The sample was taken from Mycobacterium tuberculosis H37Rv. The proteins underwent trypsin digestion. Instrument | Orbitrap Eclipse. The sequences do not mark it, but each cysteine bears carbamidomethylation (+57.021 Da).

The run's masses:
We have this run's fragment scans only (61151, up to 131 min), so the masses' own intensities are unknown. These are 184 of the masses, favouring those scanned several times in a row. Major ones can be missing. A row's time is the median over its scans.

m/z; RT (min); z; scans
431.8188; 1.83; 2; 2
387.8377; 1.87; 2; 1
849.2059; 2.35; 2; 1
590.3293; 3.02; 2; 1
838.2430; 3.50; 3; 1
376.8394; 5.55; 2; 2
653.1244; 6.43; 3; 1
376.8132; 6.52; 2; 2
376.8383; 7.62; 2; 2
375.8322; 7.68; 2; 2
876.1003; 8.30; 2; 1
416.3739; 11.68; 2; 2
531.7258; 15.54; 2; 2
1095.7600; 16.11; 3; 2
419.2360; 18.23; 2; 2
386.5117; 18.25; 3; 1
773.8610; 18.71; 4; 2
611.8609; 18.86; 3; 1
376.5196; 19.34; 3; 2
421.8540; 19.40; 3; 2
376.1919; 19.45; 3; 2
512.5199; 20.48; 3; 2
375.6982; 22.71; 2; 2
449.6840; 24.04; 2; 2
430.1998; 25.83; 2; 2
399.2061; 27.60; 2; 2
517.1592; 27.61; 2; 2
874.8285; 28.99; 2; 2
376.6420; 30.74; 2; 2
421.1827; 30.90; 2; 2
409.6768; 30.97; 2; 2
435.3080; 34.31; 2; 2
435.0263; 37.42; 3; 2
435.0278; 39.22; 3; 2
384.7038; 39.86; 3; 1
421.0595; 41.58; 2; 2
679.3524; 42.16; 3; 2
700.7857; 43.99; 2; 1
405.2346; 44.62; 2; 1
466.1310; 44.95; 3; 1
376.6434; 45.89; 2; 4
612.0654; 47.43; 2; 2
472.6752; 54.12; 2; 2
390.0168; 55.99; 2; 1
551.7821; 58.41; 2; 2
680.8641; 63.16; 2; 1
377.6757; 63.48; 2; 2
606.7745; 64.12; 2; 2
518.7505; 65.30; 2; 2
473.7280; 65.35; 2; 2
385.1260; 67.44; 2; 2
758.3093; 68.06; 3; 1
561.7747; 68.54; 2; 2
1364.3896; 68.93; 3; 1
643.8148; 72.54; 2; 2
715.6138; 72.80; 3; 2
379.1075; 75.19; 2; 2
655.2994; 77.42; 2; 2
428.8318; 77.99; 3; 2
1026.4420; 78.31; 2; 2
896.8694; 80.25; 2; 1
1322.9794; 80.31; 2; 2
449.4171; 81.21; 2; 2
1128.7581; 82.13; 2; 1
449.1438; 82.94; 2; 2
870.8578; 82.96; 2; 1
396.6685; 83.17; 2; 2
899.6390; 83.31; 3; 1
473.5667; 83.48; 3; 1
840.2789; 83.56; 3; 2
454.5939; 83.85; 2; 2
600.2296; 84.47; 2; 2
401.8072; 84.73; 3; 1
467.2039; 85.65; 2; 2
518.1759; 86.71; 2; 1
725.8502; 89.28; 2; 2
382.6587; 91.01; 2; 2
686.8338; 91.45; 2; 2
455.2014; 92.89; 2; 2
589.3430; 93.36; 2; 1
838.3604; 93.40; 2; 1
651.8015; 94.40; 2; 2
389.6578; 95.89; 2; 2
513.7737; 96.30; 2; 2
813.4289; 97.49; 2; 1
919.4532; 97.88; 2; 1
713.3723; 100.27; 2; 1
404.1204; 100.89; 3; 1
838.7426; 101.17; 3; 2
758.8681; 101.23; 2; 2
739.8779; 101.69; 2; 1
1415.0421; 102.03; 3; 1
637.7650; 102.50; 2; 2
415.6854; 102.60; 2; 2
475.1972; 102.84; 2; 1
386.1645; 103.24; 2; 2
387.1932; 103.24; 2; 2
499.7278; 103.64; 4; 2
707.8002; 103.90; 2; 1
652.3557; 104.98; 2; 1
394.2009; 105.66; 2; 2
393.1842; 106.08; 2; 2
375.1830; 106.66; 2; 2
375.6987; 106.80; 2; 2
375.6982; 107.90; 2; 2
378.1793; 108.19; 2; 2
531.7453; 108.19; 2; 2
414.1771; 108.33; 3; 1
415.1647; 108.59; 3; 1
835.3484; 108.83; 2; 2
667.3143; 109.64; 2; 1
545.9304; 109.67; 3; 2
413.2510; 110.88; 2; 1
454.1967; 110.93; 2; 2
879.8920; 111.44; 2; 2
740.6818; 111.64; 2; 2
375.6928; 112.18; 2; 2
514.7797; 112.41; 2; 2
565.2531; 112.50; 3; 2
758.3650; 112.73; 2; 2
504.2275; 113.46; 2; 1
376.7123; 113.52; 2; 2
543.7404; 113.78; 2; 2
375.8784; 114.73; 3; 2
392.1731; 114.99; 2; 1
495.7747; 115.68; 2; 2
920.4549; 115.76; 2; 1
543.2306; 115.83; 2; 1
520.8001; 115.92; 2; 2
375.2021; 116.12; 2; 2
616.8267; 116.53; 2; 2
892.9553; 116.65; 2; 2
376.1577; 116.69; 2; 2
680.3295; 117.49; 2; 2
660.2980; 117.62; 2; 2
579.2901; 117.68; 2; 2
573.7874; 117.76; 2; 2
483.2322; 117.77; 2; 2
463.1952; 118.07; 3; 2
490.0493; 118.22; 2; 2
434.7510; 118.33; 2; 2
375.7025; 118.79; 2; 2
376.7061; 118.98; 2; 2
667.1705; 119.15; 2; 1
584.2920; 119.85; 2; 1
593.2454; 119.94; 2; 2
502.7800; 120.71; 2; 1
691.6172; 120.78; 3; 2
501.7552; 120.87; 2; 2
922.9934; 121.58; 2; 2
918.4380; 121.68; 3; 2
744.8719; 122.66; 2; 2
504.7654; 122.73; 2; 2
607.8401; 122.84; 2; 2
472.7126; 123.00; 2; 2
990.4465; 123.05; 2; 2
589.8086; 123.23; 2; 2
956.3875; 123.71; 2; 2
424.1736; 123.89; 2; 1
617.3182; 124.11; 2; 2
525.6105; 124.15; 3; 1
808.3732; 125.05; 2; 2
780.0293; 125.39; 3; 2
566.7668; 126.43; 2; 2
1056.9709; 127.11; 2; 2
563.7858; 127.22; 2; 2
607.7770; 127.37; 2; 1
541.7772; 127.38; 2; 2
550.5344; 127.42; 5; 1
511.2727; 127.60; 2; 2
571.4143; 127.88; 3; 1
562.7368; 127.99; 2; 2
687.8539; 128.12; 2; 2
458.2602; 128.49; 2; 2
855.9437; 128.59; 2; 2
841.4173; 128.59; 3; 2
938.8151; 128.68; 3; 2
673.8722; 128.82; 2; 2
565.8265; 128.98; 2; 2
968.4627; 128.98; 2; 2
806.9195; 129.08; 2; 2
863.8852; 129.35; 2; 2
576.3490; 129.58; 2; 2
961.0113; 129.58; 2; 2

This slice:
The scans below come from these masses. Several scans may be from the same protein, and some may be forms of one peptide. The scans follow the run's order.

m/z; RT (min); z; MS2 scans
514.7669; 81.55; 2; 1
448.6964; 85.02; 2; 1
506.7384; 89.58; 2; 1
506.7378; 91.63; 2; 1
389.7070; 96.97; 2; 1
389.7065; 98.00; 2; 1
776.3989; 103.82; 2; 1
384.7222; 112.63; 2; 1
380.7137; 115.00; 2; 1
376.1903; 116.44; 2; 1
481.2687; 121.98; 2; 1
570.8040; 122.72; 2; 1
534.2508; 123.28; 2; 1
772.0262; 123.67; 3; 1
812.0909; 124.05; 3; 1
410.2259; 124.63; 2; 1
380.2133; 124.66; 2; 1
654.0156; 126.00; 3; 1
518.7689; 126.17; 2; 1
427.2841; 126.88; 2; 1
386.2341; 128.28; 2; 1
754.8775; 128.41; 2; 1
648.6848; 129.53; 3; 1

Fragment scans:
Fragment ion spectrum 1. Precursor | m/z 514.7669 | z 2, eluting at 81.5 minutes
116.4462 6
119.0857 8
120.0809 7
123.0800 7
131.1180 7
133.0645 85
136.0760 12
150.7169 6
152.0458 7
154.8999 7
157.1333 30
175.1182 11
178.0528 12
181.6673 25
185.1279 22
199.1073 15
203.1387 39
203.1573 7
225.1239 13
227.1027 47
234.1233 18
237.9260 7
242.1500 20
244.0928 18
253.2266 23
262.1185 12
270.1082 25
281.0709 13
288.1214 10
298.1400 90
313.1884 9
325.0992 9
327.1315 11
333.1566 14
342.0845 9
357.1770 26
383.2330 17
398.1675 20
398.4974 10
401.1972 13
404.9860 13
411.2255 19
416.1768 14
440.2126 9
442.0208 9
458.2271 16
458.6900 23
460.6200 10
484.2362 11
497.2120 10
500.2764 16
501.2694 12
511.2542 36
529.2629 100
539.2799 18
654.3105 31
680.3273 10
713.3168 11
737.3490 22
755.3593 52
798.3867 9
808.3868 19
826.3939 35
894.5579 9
Labelled peaks:
y2	203.1387
y5	500.2764
b2	242.1500
b3	357.1770
b4	458.2271
b5	529.2629
b7	755.3593
b8	826.3939
y2-18	185.1279
b2-17	225.1239
b4-18	440.2126
b5-18	511.2542
b7-18	737.3490
b8-18	808.3868
a5	501.2694
internal DTA-18	270.1082
internal DTA	288.1214
internal APE	298.1400
internal PEAL	411.2255
internal QDTA	416.1768
Candidate: LQDTAPEALA
Probability: 0.99
Alternatives: nothing close
From: Transcriptional regulator Rv0485 (Rv0485, P9WKV1)

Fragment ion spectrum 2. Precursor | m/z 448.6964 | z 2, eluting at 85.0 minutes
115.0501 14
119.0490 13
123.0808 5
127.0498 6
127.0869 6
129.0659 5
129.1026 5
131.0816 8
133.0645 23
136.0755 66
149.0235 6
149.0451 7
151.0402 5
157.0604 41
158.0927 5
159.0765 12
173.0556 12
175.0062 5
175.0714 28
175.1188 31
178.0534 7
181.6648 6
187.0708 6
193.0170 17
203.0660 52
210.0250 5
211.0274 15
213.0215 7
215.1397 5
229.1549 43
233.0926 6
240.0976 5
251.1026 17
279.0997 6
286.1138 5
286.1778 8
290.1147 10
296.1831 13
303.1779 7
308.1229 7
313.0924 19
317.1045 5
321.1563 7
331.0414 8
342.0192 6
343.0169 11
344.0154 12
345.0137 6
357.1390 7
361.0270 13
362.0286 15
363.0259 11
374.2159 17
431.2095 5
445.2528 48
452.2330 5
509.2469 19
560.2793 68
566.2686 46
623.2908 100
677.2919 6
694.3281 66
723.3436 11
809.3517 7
Labelled peaks:
y1	175.1188
y4	509.2469
y5	566.2686
y6	623.2908
y7	694.3281
y8	809.3517
b2	203.0660
y1-17	158.0927
y2-17	321.1563
a2	175.0714
internal GG	115.0501
internal AG	129.0659
internal DA-28	159.0765
internal DA	187.0708
internal GGGN	286.1138
imm Y	136.0755
Candidate: SDAGGGNYR
Probability: 0.99
Alternatives: nothing close
From: Translation initiation factor IF-2 (infB, P9WKK1)

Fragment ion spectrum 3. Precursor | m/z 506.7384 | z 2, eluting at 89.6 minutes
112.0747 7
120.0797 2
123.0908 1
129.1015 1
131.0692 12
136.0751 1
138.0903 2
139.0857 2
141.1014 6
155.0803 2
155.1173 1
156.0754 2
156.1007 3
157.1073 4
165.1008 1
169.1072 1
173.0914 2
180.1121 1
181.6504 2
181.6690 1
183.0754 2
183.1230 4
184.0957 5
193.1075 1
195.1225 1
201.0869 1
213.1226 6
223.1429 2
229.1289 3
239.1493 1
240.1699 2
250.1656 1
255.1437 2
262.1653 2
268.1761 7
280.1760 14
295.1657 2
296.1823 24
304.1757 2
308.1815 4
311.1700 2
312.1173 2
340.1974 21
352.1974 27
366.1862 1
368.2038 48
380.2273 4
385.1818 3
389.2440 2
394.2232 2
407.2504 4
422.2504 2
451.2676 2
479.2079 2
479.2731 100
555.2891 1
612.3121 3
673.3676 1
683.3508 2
Labelled peaks:
y1	156.0754
y3	385.1818
y5	555.2891
y6	612.3121
y7	683.3508
b2	201.0869
b2-18	183.0754
b3-18	312.1173
a2	173.0914
Candidate: EAEAGGITQH
Probability: 0.85
Alternatives: nothing close
From: Translation initiation factor IF-2 (infB, P9WKK1)

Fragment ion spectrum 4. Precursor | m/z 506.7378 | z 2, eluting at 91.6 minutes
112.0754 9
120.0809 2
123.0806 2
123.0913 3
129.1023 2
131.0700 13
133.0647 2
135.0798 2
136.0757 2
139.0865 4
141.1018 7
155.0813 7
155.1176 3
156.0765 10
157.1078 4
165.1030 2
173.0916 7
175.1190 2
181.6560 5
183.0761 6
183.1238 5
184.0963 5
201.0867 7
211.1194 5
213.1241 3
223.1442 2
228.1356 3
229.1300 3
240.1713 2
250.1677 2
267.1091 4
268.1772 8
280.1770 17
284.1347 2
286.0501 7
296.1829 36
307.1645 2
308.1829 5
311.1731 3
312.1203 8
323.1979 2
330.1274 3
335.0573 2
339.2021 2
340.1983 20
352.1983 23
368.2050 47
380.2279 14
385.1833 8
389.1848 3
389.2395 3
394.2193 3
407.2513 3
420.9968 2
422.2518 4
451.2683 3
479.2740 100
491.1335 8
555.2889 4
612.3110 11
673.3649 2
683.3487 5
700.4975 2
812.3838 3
Same precursor as scan 3, but 2 min later. Recurring here: scan 3's b2, y1, y3, y5, y6 and y7.
Labelled peaks:
y1	156.0765
y2	284.1347
y3	385.1833
y5	555.2889
y6	612.3110
y7	683.3487
y8	812.3838
b2	201.0867
b3	330.1274
y2-17	267.1091
b2-18	183.0761
b3-18	312.1203
a2	173.0916
Candidate: EAEAGGITQH
Probability: 0.99
Alternatives: nothing close
From: Translation initiation factor IF-2 (infB, P9WKK1)

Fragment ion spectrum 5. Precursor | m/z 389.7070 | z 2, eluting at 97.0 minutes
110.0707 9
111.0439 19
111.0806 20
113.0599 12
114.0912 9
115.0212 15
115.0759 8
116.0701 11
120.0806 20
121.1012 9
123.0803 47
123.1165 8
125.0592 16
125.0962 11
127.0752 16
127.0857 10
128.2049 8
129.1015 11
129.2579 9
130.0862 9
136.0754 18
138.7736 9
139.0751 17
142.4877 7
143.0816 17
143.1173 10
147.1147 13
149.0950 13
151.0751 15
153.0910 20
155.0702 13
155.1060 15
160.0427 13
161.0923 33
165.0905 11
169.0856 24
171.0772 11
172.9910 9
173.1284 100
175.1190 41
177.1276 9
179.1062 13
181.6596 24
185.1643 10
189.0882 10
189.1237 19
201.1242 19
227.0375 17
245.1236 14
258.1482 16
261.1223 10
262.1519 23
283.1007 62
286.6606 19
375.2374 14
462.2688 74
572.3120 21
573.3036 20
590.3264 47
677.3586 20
Labelled peaks:
y1	175.1190
y2	262.1519
y3	375.2374
y4	462.2688
y5	590.3264
y6	677.3586
b2	189.0882
y2-17	245.1236
y5-18	572.3120
y5-17	573.3036
y5-18(2+)	286.6606
b2-18	171.0772
a2	161.0923
Candidate: TSQSLSR
Probability: 0.99
Alternatives: nothing close
From: Transcriptional regulator Rv0485 (Rv0485, P9WKV1)

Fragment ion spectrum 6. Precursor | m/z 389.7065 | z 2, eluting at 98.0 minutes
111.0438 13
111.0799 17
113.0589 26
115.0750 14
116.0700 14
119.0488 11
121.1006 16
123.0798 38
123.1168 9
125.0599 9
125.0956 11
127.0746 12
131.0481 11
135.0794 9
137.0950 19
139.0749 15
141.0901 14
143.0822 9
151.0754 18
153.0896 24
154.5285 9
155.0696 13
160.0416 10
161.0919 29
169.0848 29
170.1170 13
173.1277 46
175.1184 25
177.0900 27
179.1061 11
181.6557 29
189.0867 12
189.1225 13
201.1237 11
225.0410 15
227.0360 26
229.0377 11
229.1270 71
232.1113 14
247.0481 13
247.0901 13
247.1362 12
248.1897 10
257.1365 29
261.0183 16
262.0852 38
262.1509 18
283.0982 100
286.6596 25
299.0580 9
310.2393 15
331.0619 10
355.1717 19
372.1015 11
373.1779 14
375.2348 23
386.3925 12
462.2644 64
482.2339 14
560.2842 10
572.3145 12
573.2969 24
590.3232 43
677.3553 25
The same precursor as scan 5. The peaks in common include that scan's b2, y1, y2, y3, y4, y5 and y6.
Labelled peaks:
y1	175.1184
y2	262.1509
y3	375.2348
y4	462.2644
y5	590.3232
y6	677.3553
b2	189.0867
y5-18	572.3145
y5-17	573.2969
y5-18(2+)	286.6596
a2	161.0919
Candidate: TSQSLSR
Probability: 0.99
Alternatives: nothing close
From: Transcriptional regulator Rv0485 (Rv0485, P9WKV1)

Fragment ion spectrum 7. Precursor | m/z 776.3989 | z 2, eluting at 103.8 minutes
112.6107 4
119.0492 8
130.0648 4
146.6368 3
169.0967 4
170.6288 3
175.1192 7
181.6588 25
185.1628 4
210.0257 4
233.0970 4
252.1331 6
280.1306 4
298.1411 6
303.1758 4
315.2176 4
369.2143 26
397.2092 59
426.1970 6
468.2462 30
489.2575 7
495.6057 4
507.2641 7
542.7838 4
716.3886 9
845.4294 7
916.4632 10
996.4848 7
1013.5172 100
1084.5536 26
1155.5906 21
Labelled peaks:
y1	175.1192
y2	303.1758
y3	489.2575
y5	716.3886
y6	845.4294
y7	916.4632
y8	1013.5172
y8(2+)	507.2641
y9	1084.5536
y9(2+)	542.7838
y10	1155.5906
b3	298.1411
b4	397.2092
b5	468.2462
y8-17	996.4848
b3-18	280.1306
a4	369.2143
internal AP	169.0967
internal PAEQ	426.1970
Candidate: [Gln->pyro-Glu]-QSVVAAPAEQVWQR
Probability: 0.99
Alternatives: nothing close
From: Ligand-binding SRPBCC domain-containing protein (Rv1443c, O06816)

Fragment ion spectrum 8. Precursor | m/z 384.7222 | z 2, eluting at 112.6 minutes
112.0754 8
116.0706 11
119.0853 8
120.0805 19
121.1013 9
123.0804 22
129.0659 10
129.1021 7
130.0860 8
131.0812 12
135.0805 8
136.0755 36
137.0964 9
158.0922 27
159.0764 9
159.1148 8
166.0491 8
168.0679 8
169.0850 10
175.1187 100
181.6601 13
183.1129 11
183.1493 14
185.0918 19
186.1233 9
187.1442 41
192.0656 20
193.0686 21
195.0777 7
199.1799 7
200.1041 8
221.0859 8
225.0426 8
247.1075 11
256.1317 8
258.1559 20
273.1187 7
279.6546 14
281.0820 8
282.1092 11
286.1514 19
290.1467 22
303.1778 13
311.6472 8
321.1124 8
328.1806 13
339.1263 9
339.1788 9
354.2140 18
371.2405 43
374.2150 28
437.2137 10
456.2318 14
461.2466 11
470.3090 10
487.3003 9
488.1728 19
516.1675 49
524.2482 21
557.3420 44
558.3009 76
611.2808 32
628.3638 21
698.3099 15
Labelled peaks:
y1	175.1187
y3	374.2150
y4	461.2466
y5	558.3009
y5(2+)	279.6546
y6(2+)	328.1806
y1-17	158.0922
a2	183.1493
Candidate: LPPSQAR
Probability: 0.80
Alternatives: LPPSAQR, 0.05
The order of two neighbouring residues is in doubt.
From: L-asparaginase (ansA, P9WPX5), if the peptide is right

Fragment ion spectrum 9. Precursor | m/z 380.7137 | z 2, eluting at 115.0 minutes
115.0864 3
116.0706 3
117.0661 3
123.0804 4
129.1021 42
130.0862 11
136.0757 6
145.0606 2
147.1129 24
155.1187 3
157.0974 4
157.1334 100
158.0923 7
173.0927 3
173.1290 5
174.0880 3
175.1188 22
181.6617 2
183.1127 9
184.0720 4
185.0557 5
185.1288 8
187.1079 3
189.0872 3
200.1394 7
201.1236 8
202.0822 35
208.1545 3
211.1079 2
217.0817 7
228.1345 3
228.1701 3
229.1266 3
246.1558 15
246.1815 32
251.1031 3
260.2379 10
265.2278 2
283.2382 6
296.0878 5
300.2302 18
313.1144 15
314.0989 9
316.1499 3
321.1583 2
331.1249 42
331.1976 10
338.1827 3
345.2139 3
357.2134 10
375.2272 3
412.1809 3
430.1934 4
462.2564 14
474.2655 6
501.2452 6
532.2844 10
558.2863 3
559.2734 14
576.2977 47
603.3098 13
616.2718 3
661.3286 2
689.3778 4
Labelled peaks:
y1	147.1129
y2	246.1815
y3	375.2272
y4	462.2564
y5	576.2977
y6	689.3778
b2	185.1288
y1-18	129.1021
y1-17	130.0862
y2-18	228.1701
y3-18	357.2134
y5-18	558.2863
y5-17	559.2734
a2	157.1334
internal NS-28	174.0880
internal NS-18	184.0720
internal SE-28	189.0872
internal IN-28	200.1394
internal NS	202.0822
internal SE	217.0817
internal IN	228.1345
internal NSE-18	313.1144
internal SEV	316.1499
internal NSE	331.1249
internal NSEV	430.1934
Candidate: AINSEVK
Probability: 0.99
Alternatives: nothing close
From: Probable succinate dehydrogenase [iron-sulfur subunit] (Succinic dehydrogenase) (Rv0248c, O53670)

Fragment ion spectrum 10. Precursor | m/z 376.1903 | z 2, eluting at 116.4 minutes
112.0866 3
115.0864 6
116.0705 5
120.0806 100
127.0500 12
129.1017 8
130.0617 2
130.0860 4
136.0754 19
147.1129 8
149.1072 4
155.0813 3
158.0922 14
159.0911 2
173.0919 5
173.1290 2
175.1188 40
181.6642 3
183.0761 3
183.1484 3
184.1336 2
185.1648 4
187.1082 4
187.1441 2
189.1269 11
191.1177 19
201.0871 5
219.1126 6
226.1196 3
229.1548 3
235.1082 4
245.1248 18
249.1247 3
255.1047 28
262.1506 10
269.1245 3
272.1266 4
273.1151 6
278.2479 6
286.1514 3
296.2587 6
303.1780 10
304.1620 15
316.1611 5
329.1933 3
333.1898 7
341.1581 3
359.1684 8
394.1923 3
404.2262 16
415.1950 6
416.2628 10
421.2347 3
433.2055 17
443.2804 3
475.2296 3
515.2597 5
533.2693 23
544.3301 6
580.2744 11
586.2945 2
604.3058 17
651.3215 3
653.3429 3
Labelled peaks:
y1	175.1188
y2	262.1506
y3	333.1898
y4	404.2262
y5	533.2693
y6	604.3058
b2	219.1126
y1-17	158.0922
y2-17	245.1248
y3-17	316.1611
y5-18	515.2597
y6-18	586.2945
a2	191.1177
internal AE-28	173.0919
internal AE-18	183.0761
internal AE	201.0871
internal AEA	272.1266
imm R-17	112.0866
imm F	120.0806
Candidate: FAEAASR
Probability: 0.99
Alternatives: nothing close
From: Trehalose-6-phosphate synthase (otsA, P9WN11)

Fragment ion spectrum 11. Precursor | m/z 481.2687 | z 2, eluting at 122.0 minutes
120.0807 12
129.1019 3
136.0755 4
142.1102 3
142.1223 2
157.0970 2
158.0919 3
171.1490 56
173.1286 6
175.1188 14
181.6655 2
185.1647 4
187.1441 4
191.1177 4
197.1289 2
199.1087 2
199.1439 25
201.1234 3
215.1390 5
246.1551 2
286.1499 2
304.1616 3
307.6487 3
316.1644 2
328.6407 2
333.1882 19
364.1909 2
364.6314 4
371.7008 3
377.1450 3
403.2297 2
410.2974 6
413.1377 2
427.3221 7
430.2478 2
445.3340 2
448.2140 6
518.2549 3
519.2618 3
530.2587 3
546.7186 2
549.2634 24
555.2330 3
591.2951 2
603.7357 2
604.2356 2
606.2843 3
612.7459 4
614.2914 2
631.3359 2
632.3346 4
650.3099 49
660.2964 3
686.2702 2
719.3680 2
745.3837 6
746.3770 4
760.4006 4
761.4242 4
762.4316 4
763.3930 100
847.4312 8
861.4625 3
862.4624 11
Labelled peaks:
y1	175.1188
y2	246.1551
y3	333.1882
y4	448.2140
y5	549.2634
y6	650.3099
y7	763.3930
y8	862.4624
b2	199.1439
y1-17	158.0919
y3-17	316.1644
y7-18	745.3837
a2	171.1490
internal LT-28	187.1441
internal LT-18	197.1289
internal LT	215.1390
Candidate: VVLTTDSAR
Probability: 0.99
Alternatives: nothing close
From: Conserved protein (Rv3463, I6X7D4)

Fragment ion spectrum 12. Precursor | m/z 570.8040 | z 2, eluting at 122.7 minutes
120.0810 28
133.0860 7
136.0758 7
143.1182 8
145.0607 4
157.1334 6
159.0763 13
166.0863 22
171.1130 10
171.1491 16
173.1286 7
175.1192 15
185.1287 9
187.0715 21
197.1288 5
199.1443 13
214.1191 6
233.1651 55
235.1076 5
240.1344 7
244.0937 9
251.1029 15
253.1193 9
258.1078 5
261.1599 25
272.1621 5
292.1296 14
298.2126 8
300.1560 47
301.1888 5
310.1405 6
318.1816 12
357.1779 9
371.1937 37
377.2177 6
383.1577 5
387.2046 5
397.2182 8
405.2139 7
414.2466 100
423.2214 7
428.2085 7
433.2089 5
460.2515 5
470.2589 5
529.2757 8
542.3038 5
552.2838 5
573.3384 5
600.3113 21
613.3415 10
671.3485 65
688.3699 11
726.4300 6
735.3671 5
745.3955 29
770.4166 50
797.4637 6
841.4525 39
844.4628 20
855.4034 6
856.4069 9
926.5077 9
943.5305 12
Labelled peaks:
y1	175.1192
y4	414.2466
y5	529.2757
y6	600.3113
y7	671.3485
y8	770.4166
y9	841.4525
b2	187.0715
b3	300.1560
b4	371.1937
b5	470.2589
y4-17	397.2182
a2	159.0763
a3	272.1621
internal AV-28	143.1182
internal AL-28	157.1334
internal AV	171.1130
internal AL	185.1287
internal PAA	240.1344
internal AAD	258.1078
internal VAAD	357.1779
Candidate: DALAVAADPAAR
Probability: 0.99
Alternatives: nothing close
From: L-asparaginase (ansA, P9WPX5)
Likely also present: VVVVGGGTVAQR (2+), giving b2 199.1443, b3 298.2126, y7 688.3699, y8 745.3955, y9 844.4628, y10 943.5305

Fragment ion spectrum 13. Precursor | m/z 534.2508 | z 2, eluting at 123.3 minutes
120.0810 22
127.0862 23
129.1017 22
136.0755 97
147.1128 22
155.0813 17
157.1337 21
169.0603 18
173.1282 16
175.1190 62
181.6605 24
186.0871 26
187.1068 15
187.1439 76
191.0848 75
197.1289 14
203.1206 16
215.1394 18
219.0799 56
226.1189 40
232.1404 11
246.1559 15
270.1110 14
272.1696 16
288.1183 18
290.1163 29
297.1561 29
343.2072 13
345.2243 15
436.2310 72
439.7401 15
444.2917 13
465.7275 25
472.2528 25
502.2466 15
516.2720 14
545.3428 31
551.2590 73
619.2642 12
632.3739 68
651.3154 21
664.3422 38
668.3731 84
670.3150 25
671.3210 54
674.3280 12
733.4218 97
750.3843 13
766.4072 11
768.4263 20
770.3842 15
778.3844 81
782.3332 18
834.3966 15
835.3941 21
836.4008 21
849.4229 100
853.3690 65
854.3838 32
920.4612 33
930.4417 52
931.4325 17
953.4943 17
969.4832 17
Labelled peaks:
y1	175.1190
y3	436.2310
y4	551.2590
y5	664.3422
y6	778.3844
y7	849.4229
y8	920.4612
b2	219.0799
b3	290.1163
b2-64	155.0813
b3-64	226.1189
a2	191.0848
imm F	120.0810
Candidate: M[Oxidation]AANLDFNR
Probability: 0.99
Alternatives: nothing close
From: Possible dioxygenase (Rv3161c, O53311)

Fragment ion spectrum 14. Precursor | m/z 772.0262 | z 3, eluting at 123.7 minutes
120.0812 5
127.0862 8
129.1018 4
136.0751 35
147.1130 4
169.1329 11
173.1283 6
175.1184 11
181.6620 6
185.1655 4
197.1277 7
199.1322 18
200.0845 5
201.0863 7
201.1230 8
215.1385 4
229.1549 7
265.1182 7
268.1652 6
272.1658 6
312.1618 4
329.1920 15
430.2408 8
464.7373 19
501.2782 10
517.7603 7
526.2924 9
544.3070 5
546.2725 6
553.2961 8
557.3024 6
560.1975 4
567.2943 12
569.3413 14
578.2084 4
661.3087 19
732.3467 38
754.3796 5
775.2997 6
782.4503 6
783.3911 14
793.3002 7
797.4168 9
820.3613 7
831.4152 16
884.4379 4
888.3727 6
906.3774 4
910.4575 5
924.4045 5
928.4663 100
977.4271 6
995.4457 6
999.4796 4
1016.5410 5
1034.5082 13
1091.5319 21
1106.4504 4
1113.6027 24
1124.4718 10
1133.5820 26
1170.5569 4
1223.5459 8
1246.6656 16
Labelled peaks:
y1	175.1184
y3	329.1920
y4	430.2408
y5	501.2782
y6	661.3087
y7	732.3467
y8	831.4152
y9	928.4663
y9(2+)	464.7373
y10	1091.5319
y10(2+)	546.2725
y17(2+)	910.4575
b8	924.4045
b10	1124.4718
b11	1223.5459
b5-18	578.2084
b7-18	793.3002
b8-18	906.3774
b9-18	977.4271
a2	265.1182
internal PV-28	169.1329
internal SL-28	173.1283
internal PV	197.1277
internal AE	201.0863
internal SL	201.1230
internal PVA	268.1652
imm Y	136.0751
Candidate: EYSDTQSLAEVYPVACATPGR
Probability: 0.99
Alternatives: nothing close
From: SnoaL-like domain-containing protein (Rv0141c, P96818)

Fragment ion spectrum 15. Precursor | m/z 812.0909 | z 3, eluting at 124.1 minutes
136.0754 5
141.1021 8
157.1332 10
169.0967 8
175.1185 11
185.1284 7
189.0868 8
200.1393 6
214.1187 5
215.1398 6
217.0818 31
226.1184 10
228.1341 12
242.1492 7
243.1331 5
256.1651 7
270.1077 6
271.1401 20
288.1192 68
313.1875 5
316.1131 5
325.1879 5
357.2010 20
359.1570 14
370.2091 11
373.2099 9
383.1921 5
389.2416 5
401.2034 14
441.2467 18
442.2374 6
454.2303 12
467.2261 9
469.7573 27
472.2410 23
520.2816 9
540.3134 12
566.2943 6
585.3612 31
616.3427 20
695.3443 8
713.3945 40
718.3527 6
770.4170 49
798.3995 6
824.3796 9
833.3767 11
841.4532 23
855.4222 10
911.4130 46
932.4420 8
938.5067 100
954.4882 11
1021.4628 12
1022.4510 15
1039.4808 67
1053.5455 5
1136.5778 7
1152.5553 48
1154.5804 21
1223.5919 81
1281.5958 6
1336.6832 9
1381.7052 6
Labelled peaks:
y1	175.1185
y6	616.3427
y7	713.3945
y7(2+)	357.2010
y8	770.4170
y9	841.4532
y10	938.5067
y10(2+)	469.7573
y11(2+)	520.2816
y12	1154.5804
y14	1381.7052
b3	271.1401
b4	370.2091
b5	441.2467
b6	540.3134
b8	798.3995
b9	855.4222
b10	954.4882
y12-18	1136.5778
internal PAG	226.1184
internal GVV	256.1651
internal VVN	313.1875
internal EEG	316.1131
Candidate: AAQVAVEEGVVNLDTPAGPPGSTVR
Probability: 0.99
Alternatives: nothing close
From: Conserved protein (Rv2257c, O53531)
Likely also present: SEAIAIQSEEVYER (2+), giving b2 217.0818, b3 288.1192, b4 401.2034, y3 467.2261, b5 472.2410, y4 566.2943, y6 824.3796, y7 911.4130, y9 1152.5553, y10 1223.5919, y11 1336.6832

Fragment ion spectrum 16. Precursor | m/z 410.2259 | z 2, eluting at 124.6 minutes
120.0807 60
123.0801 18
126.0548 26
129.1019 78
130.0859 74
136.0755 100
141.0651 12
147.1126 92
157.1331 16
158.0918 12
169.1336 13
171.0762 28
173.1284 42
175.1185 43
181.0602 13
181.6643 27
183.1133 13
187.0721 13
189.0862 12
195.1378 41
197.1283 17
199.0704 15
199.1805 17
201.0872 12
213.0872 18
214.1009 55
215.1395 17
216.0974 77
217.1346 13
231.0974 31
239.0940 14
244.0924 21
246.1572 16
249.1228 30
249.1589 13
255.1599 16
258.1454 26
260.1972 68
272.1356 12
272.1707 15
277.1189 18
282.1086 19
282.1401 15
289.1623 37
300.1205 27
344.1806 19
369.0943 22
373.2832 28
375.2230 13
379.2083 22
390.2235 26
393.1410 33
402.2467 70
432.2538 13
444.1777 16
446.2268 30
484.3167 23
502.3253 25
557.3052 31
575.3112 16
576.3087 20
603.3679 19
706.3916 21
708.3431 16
Labelled peaks:
y1	147.1126
y2	260.1972
y3	373.2832
y4	502.3253
y5	603.3679
y1-18	129.1019
y1-17	130.0859
y4-18	484.3167
b2-18	199.0704
b3-18	300.1205
a2	189.0862
internal TEI	344.1806
Candidate: ESTEILK
Probability: 0.99
Alternatives: nothing close
From: Secreted protein (A4S10_00406, A0A045J2K4)

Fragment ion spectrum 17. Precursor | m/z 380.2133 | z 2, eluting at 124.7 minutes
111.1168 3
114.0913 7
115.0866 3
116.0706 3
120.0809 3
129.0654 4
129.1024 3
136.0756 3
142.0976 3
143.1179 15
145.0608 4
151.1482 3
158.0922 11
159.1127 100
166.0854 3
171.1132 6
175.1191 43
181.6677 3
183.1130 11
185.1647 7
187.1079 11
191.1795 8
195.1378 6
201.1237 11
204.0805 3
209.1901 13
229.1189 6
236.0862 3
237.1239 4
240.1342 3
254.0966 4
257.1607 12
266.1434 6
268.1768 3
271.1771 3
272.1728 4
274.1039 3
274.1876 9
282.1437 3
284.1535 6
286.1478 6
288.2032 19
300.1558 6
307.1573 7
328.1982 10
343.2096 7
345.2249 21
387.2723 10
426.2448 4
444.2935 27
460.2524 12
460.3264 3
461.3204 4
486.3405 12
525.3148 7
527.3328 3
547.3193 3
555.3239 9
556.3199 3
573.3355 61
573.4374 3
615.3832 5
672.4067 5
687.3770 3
Labelled peaks:
y1	175.1191
y3	343.2096
b2	171.1132
y1-17	158.0922
y4-64	426.2448
y5-64	525.3148
a2	143.1179
Candidate: GIVM[Oxidation]PAR
Probability: 0.40
Alternatives: AGAVGDLR isolated at M+1, 0.15
Different peptides fit this precursor.
From: Neutral ceramidase (Rv0669c, O06769), if the peptide is right

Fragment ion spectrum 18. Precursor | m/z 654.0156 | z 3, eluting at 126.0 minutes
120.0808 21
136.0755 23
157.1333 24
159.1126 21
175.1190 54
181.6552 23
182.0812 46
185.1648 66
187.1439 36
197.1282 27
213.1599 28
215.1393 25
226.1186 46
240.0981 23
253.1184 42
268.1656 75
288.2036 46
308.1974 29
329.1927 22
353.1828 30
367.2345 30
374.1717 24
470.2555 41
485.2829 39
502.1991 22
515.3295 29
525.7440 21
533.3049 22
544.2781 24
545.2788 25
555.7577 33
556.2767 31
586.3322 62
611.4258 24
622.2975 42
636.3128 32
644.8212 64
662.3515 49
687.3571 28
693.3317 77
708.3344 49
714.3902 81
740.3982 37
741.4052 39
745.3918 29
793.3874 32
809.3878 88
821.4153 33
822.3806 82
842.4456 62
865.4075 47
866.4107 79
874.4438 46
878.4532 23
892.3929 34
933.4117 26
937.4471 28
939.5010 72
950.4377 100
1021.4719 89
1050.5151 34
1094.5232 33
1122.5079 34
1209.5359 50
Labelled peaks:
y1	175.1190
y3	329.1927
y5	485.2829
y6	586.3322
y7	714.3902
y8	842.4456
y9	939.5010
y9(2+)	470.2555
y16(2+)	874.4438
b2	213.1599
a2	185.1648
internal LPP	308.1974
internal PQEM[Oxidation]	502.1991
internal PPLPQ	533.3049
internal PPLPQE	662.3515
Candidate: VLPPLPQEM[Oxidation]PQQTGVGPR
Probability: 0.90
Alternatives: nothing close
From: Secreted protein (A4S10_00406, A0A045J2K4)

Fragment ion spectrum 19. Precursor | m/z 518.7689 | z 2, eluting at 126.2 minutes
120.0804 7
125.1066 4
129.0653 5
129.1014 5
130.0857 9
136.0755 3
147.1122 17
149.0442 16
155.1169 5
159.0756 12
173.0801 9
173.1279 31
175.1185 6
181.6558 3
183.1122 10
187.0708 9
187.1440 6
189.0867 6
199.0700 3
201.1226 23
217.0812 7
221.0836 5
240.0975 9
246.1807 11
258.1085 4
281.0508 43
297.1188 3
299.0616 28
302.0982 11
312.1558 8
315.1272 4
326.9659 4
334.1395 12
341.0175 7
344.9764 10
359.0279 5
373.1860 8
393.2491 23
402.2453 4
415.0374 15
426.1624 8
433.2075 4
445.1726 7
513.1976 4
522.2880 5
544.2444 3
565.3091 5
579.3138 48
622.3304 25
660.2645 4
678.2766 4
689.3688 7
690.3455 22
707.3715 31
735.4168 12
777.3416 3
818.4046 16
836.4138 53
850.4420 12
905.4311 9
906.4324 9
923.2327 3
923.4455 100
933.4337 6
Labelled peaks:
y1	147.1122
y2	246.1807
y3	393.2491
y4	522.2880
y5	579.3138
y6	707.3715
y7	836.4138
y8	923.4455
b2	201.1226
y1-18	129.1014
y1-17	130.0857
y6-17	690.3455
y7-18	818.4046
y8-18	905.4311
b2-18	183.1122
b3-18	312.1558
a2	173.1279
internal SE-28	189.0867
internal SE-18	199.0700
internal SE	217.0812
internal EQ-18	240.0975
internal EQ	258.1085
internal EQG-18	297.1188
internal EQG	315.1272
internal GEF	334.1395
internal GEFV	433.2075
imm F	120.0804
y8-18 13C	906.4324
Candidate: LSEQGEFVK
Probability: 0.99
Alternatives: nothing close
From: Translation initiation factor IF-2 (infB, P9WKK1)
Likely also present: DADLGYNLR (2+), giving y1 175.1185, b2 187.0708, b3 302.0982, y3 402.2453, y4 565.3091, y5 622.3304, y6 735.4168, y7 850.4420

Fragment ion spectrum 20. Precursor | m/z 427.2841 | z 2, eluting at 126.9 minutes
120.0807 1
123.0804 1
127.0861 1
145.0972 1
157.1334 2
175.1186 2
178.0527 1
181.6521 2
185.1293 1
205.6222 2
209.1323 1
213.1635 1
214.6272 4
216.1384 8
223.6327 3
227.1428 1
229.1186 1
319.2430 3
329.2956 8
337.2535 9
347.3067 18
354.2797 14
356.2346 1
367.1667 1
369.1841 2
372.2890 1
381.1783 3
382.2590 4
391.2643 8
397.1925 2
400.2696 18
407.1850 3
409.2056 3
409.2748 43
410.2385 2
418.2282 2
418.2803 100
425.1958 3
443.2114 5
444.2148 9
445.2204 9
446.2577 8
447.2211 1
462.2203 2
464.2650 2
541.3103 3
Labelled peaks: no assignments
Candidate: no reliable match

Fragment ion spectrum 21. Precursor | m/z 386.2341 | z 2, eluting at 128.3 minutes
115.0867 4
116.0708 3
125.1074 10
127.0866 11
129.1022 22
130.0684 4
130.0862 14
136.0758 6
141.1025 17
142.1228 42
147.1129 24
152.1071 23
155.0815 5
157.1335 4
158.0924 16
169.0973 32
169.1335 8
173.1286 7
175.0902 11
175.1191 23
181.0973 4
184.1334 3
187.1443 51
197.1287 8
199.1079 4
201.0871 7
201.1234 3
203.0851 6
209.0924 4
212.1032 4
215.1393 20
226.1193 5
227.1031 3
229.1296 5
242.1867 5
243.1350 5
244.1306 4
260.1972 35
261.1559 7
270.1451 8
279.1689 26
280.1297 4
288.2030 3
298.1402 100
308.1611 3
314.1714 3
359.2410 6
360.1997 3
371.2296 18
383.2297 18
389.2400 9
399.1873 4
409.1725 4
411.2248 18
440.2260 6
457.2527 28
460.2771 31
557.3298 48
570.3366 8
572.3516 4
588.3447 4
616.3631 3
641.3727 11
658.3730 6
Labelled peaks:
y1	147.1129
y2	260.1972
y3	389.2400
y4	460.2771
y5	557.3298
y5(2+)	279.1689
y6	658.3730
b2	215.1393
b4	383.2297
y1-18	129.1022
y1-17	130.0862
y2-18	242.1867
y3-18	371.2296
b2-18	197.1287
a2	187.1443
internal TPA	270.1451
internal PAE-18	280.1297
internal PAE	298.1402
internal AEI	314.1714
internal TPAE	399.1873
internal PAEI	411.2248
Candidate: LTPAEIK
Probability: 0.99
Alternatives: nothing close
From: Probable succinate dehydrogenase [iron-sulfur subunit] (Succinic dehydrogenase) (Rv0248c, O53670)
Likely also present: MALPNAR (2+), giving y1 175.1191, b2 203.0851, y3 360.1997, y4 457.2527, y5 570.3366, y6 641.3727

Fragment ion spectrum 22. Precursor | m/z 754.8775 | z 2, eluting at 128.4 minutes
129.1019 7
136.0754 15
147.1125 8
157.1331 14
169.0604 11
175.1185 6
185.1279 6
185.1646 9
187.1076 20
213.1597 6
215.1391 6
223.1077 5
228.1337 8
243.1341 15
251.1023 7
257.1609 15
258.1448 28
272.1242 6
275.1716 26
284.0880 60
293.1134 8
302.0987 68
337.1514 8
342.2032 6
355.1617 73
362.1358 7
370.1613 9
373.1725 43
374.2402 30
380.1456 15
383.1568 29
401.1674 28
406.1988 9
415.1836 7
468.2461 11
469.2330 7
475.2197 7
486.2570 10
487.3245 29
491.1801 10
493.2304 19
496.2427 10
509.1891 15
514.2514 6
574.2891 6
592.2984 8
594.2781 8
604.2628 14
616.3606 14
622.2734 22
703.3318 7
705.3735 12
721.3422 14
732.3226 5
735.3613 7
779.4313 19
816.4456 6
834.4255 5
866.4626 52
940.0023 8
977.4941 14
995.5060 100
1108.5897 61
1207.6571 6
Labelled peaks:
y1	147.1125
y2	275.1716
y3	374.2402
y4	487.3245
y6	779.4313
y7	866.4626
y8	995.5060
y9	1108.5897
y10	1207.6571
b3	302.0987
b4	401.1674
b5	514.2514
y1-18	129.1019
y2-18	257.1609
y2-17	258.1448
y8-18	977.4941
b2-18	169.0604
b3-18	284.0880
b4-18	383.1568
b5-18	496.2427
a4	373.1725
a5	486.2570
internal VI-28	185.1646
internal VI	213.1597
internal IE-28	215.1391
internal SY-28	223.1077
internal VQ	228.1337
internal IE	243.1341
internal SY	251.1023
internal GDV	272.1242
internal YE	293.1134
internal VIE	342.2032
internal ESY-18	362.1358
internal ESY	380.1456
internal YEL	406.1988
internal IESY	493.2304
internal ESYE	509.1891
imm Y	136.0754
Candidate: EGDVIESYELVQK
Probability: 0.99
Alternatives: nothing close
From: Translation initiation factor IF-2 (infB, P9WKK1)

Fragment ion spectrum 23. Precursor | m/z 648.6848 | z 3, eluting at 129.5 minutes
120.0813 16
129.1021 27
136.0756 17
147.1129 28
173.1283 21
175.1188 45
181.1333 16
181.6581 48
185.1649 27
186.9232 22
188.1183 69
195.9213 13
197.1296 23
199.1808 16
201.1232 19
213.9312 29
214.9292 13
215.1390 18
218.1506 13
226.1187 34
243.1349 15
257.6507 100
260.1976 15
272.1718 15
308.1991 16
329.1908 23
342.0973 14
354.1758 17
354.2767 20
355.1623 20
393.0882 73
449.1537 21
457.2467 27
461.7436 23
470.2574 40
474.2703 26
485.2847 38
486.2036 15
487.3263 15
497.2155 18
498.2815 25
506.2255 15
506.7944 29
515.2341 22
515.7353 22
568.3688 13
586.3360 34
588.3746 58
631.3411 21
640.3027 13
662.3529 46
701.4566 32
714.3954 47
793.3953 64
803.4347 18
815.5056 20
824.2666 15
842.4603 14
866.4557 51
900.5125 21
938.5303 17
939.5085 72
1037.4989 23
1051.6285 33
Against scan 18, this peptide measures about 15.99 Da lighter. Shared peaks include that scan's y1, y3, y5, y6, y7, y8, y9 and y9(2+). Moved by the same mass, divided by the ion's charge: that scan's y16(2+) to 866.4557.
Labelled peaks:
y1	175.1188
y2	272.1718
y3	329.1908
y5	485.2847
y6	586.3360
y7	714.3954
y8	842.4603
y9	939.5085
y9(2+)	470.2574
y16(2+)	866.4557
y9-17(2+)	461.7436
a2	185.1649
internal LPP	308.1991
internal PQE	355.1623
internal PQEM	486.2036
internal PPLPQE	662.3529
Candidate: VLPPLPQEMPQQTGVGPR
Probability: 0.99
Alternatives: nothing close
From: Secreted protein (A4S10_00406, A0A045J2K4)

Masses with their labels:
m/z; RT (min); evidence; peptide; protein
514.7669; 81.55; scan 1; LQDTAPEALA; Rv0485
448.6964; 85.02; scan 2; SDAGGGNYR; infB
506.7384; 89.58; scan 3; EAEAGGITQH; infB
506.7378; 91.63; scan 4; EAEAGGITQH; infB
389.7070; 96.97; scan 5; TSQSLSR; Rv0485
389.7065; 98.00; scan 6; TSQSLSR; Rv0485
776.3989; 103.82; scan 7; [Gln->pyro-Glu]-QSVVAAPAEQVWQR; Ligand-binding SRPBCC domain-containing protein (O06816)
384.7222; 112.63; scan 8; LPPSQAR (uncertain); ansA, if the peptide is right
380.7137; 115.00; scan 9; AINSEVK; Probable succinate dehydrogenase [iron-sulfur subunit] (Succinic dehydrogenase) (O53670)
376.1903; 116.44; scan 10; FAEAASR; otsA
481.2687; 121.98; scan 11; VVLTTDSAR; Conserved protein (I6X7D4)
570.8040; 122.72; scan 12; DALAVAADPAAR; ansA
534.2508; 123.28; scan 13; M[Oxidation]AANLDFNR; Possible dioxygenase (O53311)
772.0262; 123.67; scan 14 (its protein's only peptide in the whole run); EYSDTQSLAEVYPVACATPGR; SnoaL-like domain-containing protein (P96818) (rests on one peptide)
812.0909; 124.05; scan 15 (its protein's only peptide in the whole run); AAQVAVEEGVVNLDTPAGPPGSTVR; Conserved protein (O53531) (rests on one peptide)
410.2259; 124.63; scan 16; ESTEILK; Secreted protein (A0A045J2K4)
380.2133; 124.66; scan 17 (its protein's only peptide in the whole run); GIVM[Oxidation]PAR (only a guess); Rv0669c, if the peptide is right (rests on one peptide)
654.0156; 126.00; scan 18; VLPPLPQEM[Oxidation]PQQTGVGPR; Secreted protein (A0A045J2K4)
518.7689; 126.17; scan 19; LSEQGEFVK; infB
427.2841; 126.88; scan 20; not assigned; -
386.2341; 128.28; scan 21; LTPAEIK; Probable succinate dehydrogenase [iron-sulfur subunit] (Succinic dehydrogenase) (O53670)
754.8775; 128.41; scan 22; EGDVIESYELVQK; infB
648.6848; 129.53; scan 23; VLPPLPQEMPQQTGVGPR; Secreted protein (A0A045J2K4)

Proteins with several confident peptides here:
- Scans 1, 5 and 6: 2 peptides of Transcriptional regulator Rv0485 (Rv0485, P9WKV1). These scans cover residues 7-13 and 429-438 of its 438 residues.
- Scans 2, 3, 4, 19 and 22: 4 peptides of Translation initiation factor IF-2 (infB, P9WKK1). These scans cover residues 26-34, 225-233, 425-434 and 885-897 of its 900 residues.
- Scans 9 and 21: 2 peptides of Probable succinate dehydrogenase [iron-sulfur subunit] (Succinic dehydrogenase) (Rv0248c, O53670). These scans cover residues 328-334 and 352-358 of its 646 residues.
- Scans 16, 18 and 23: 2 peptides of Secreted protein (A4S10_00406, A0A045J2K4). These scans cover residues 48-54 and 198-215 of its 284 residues.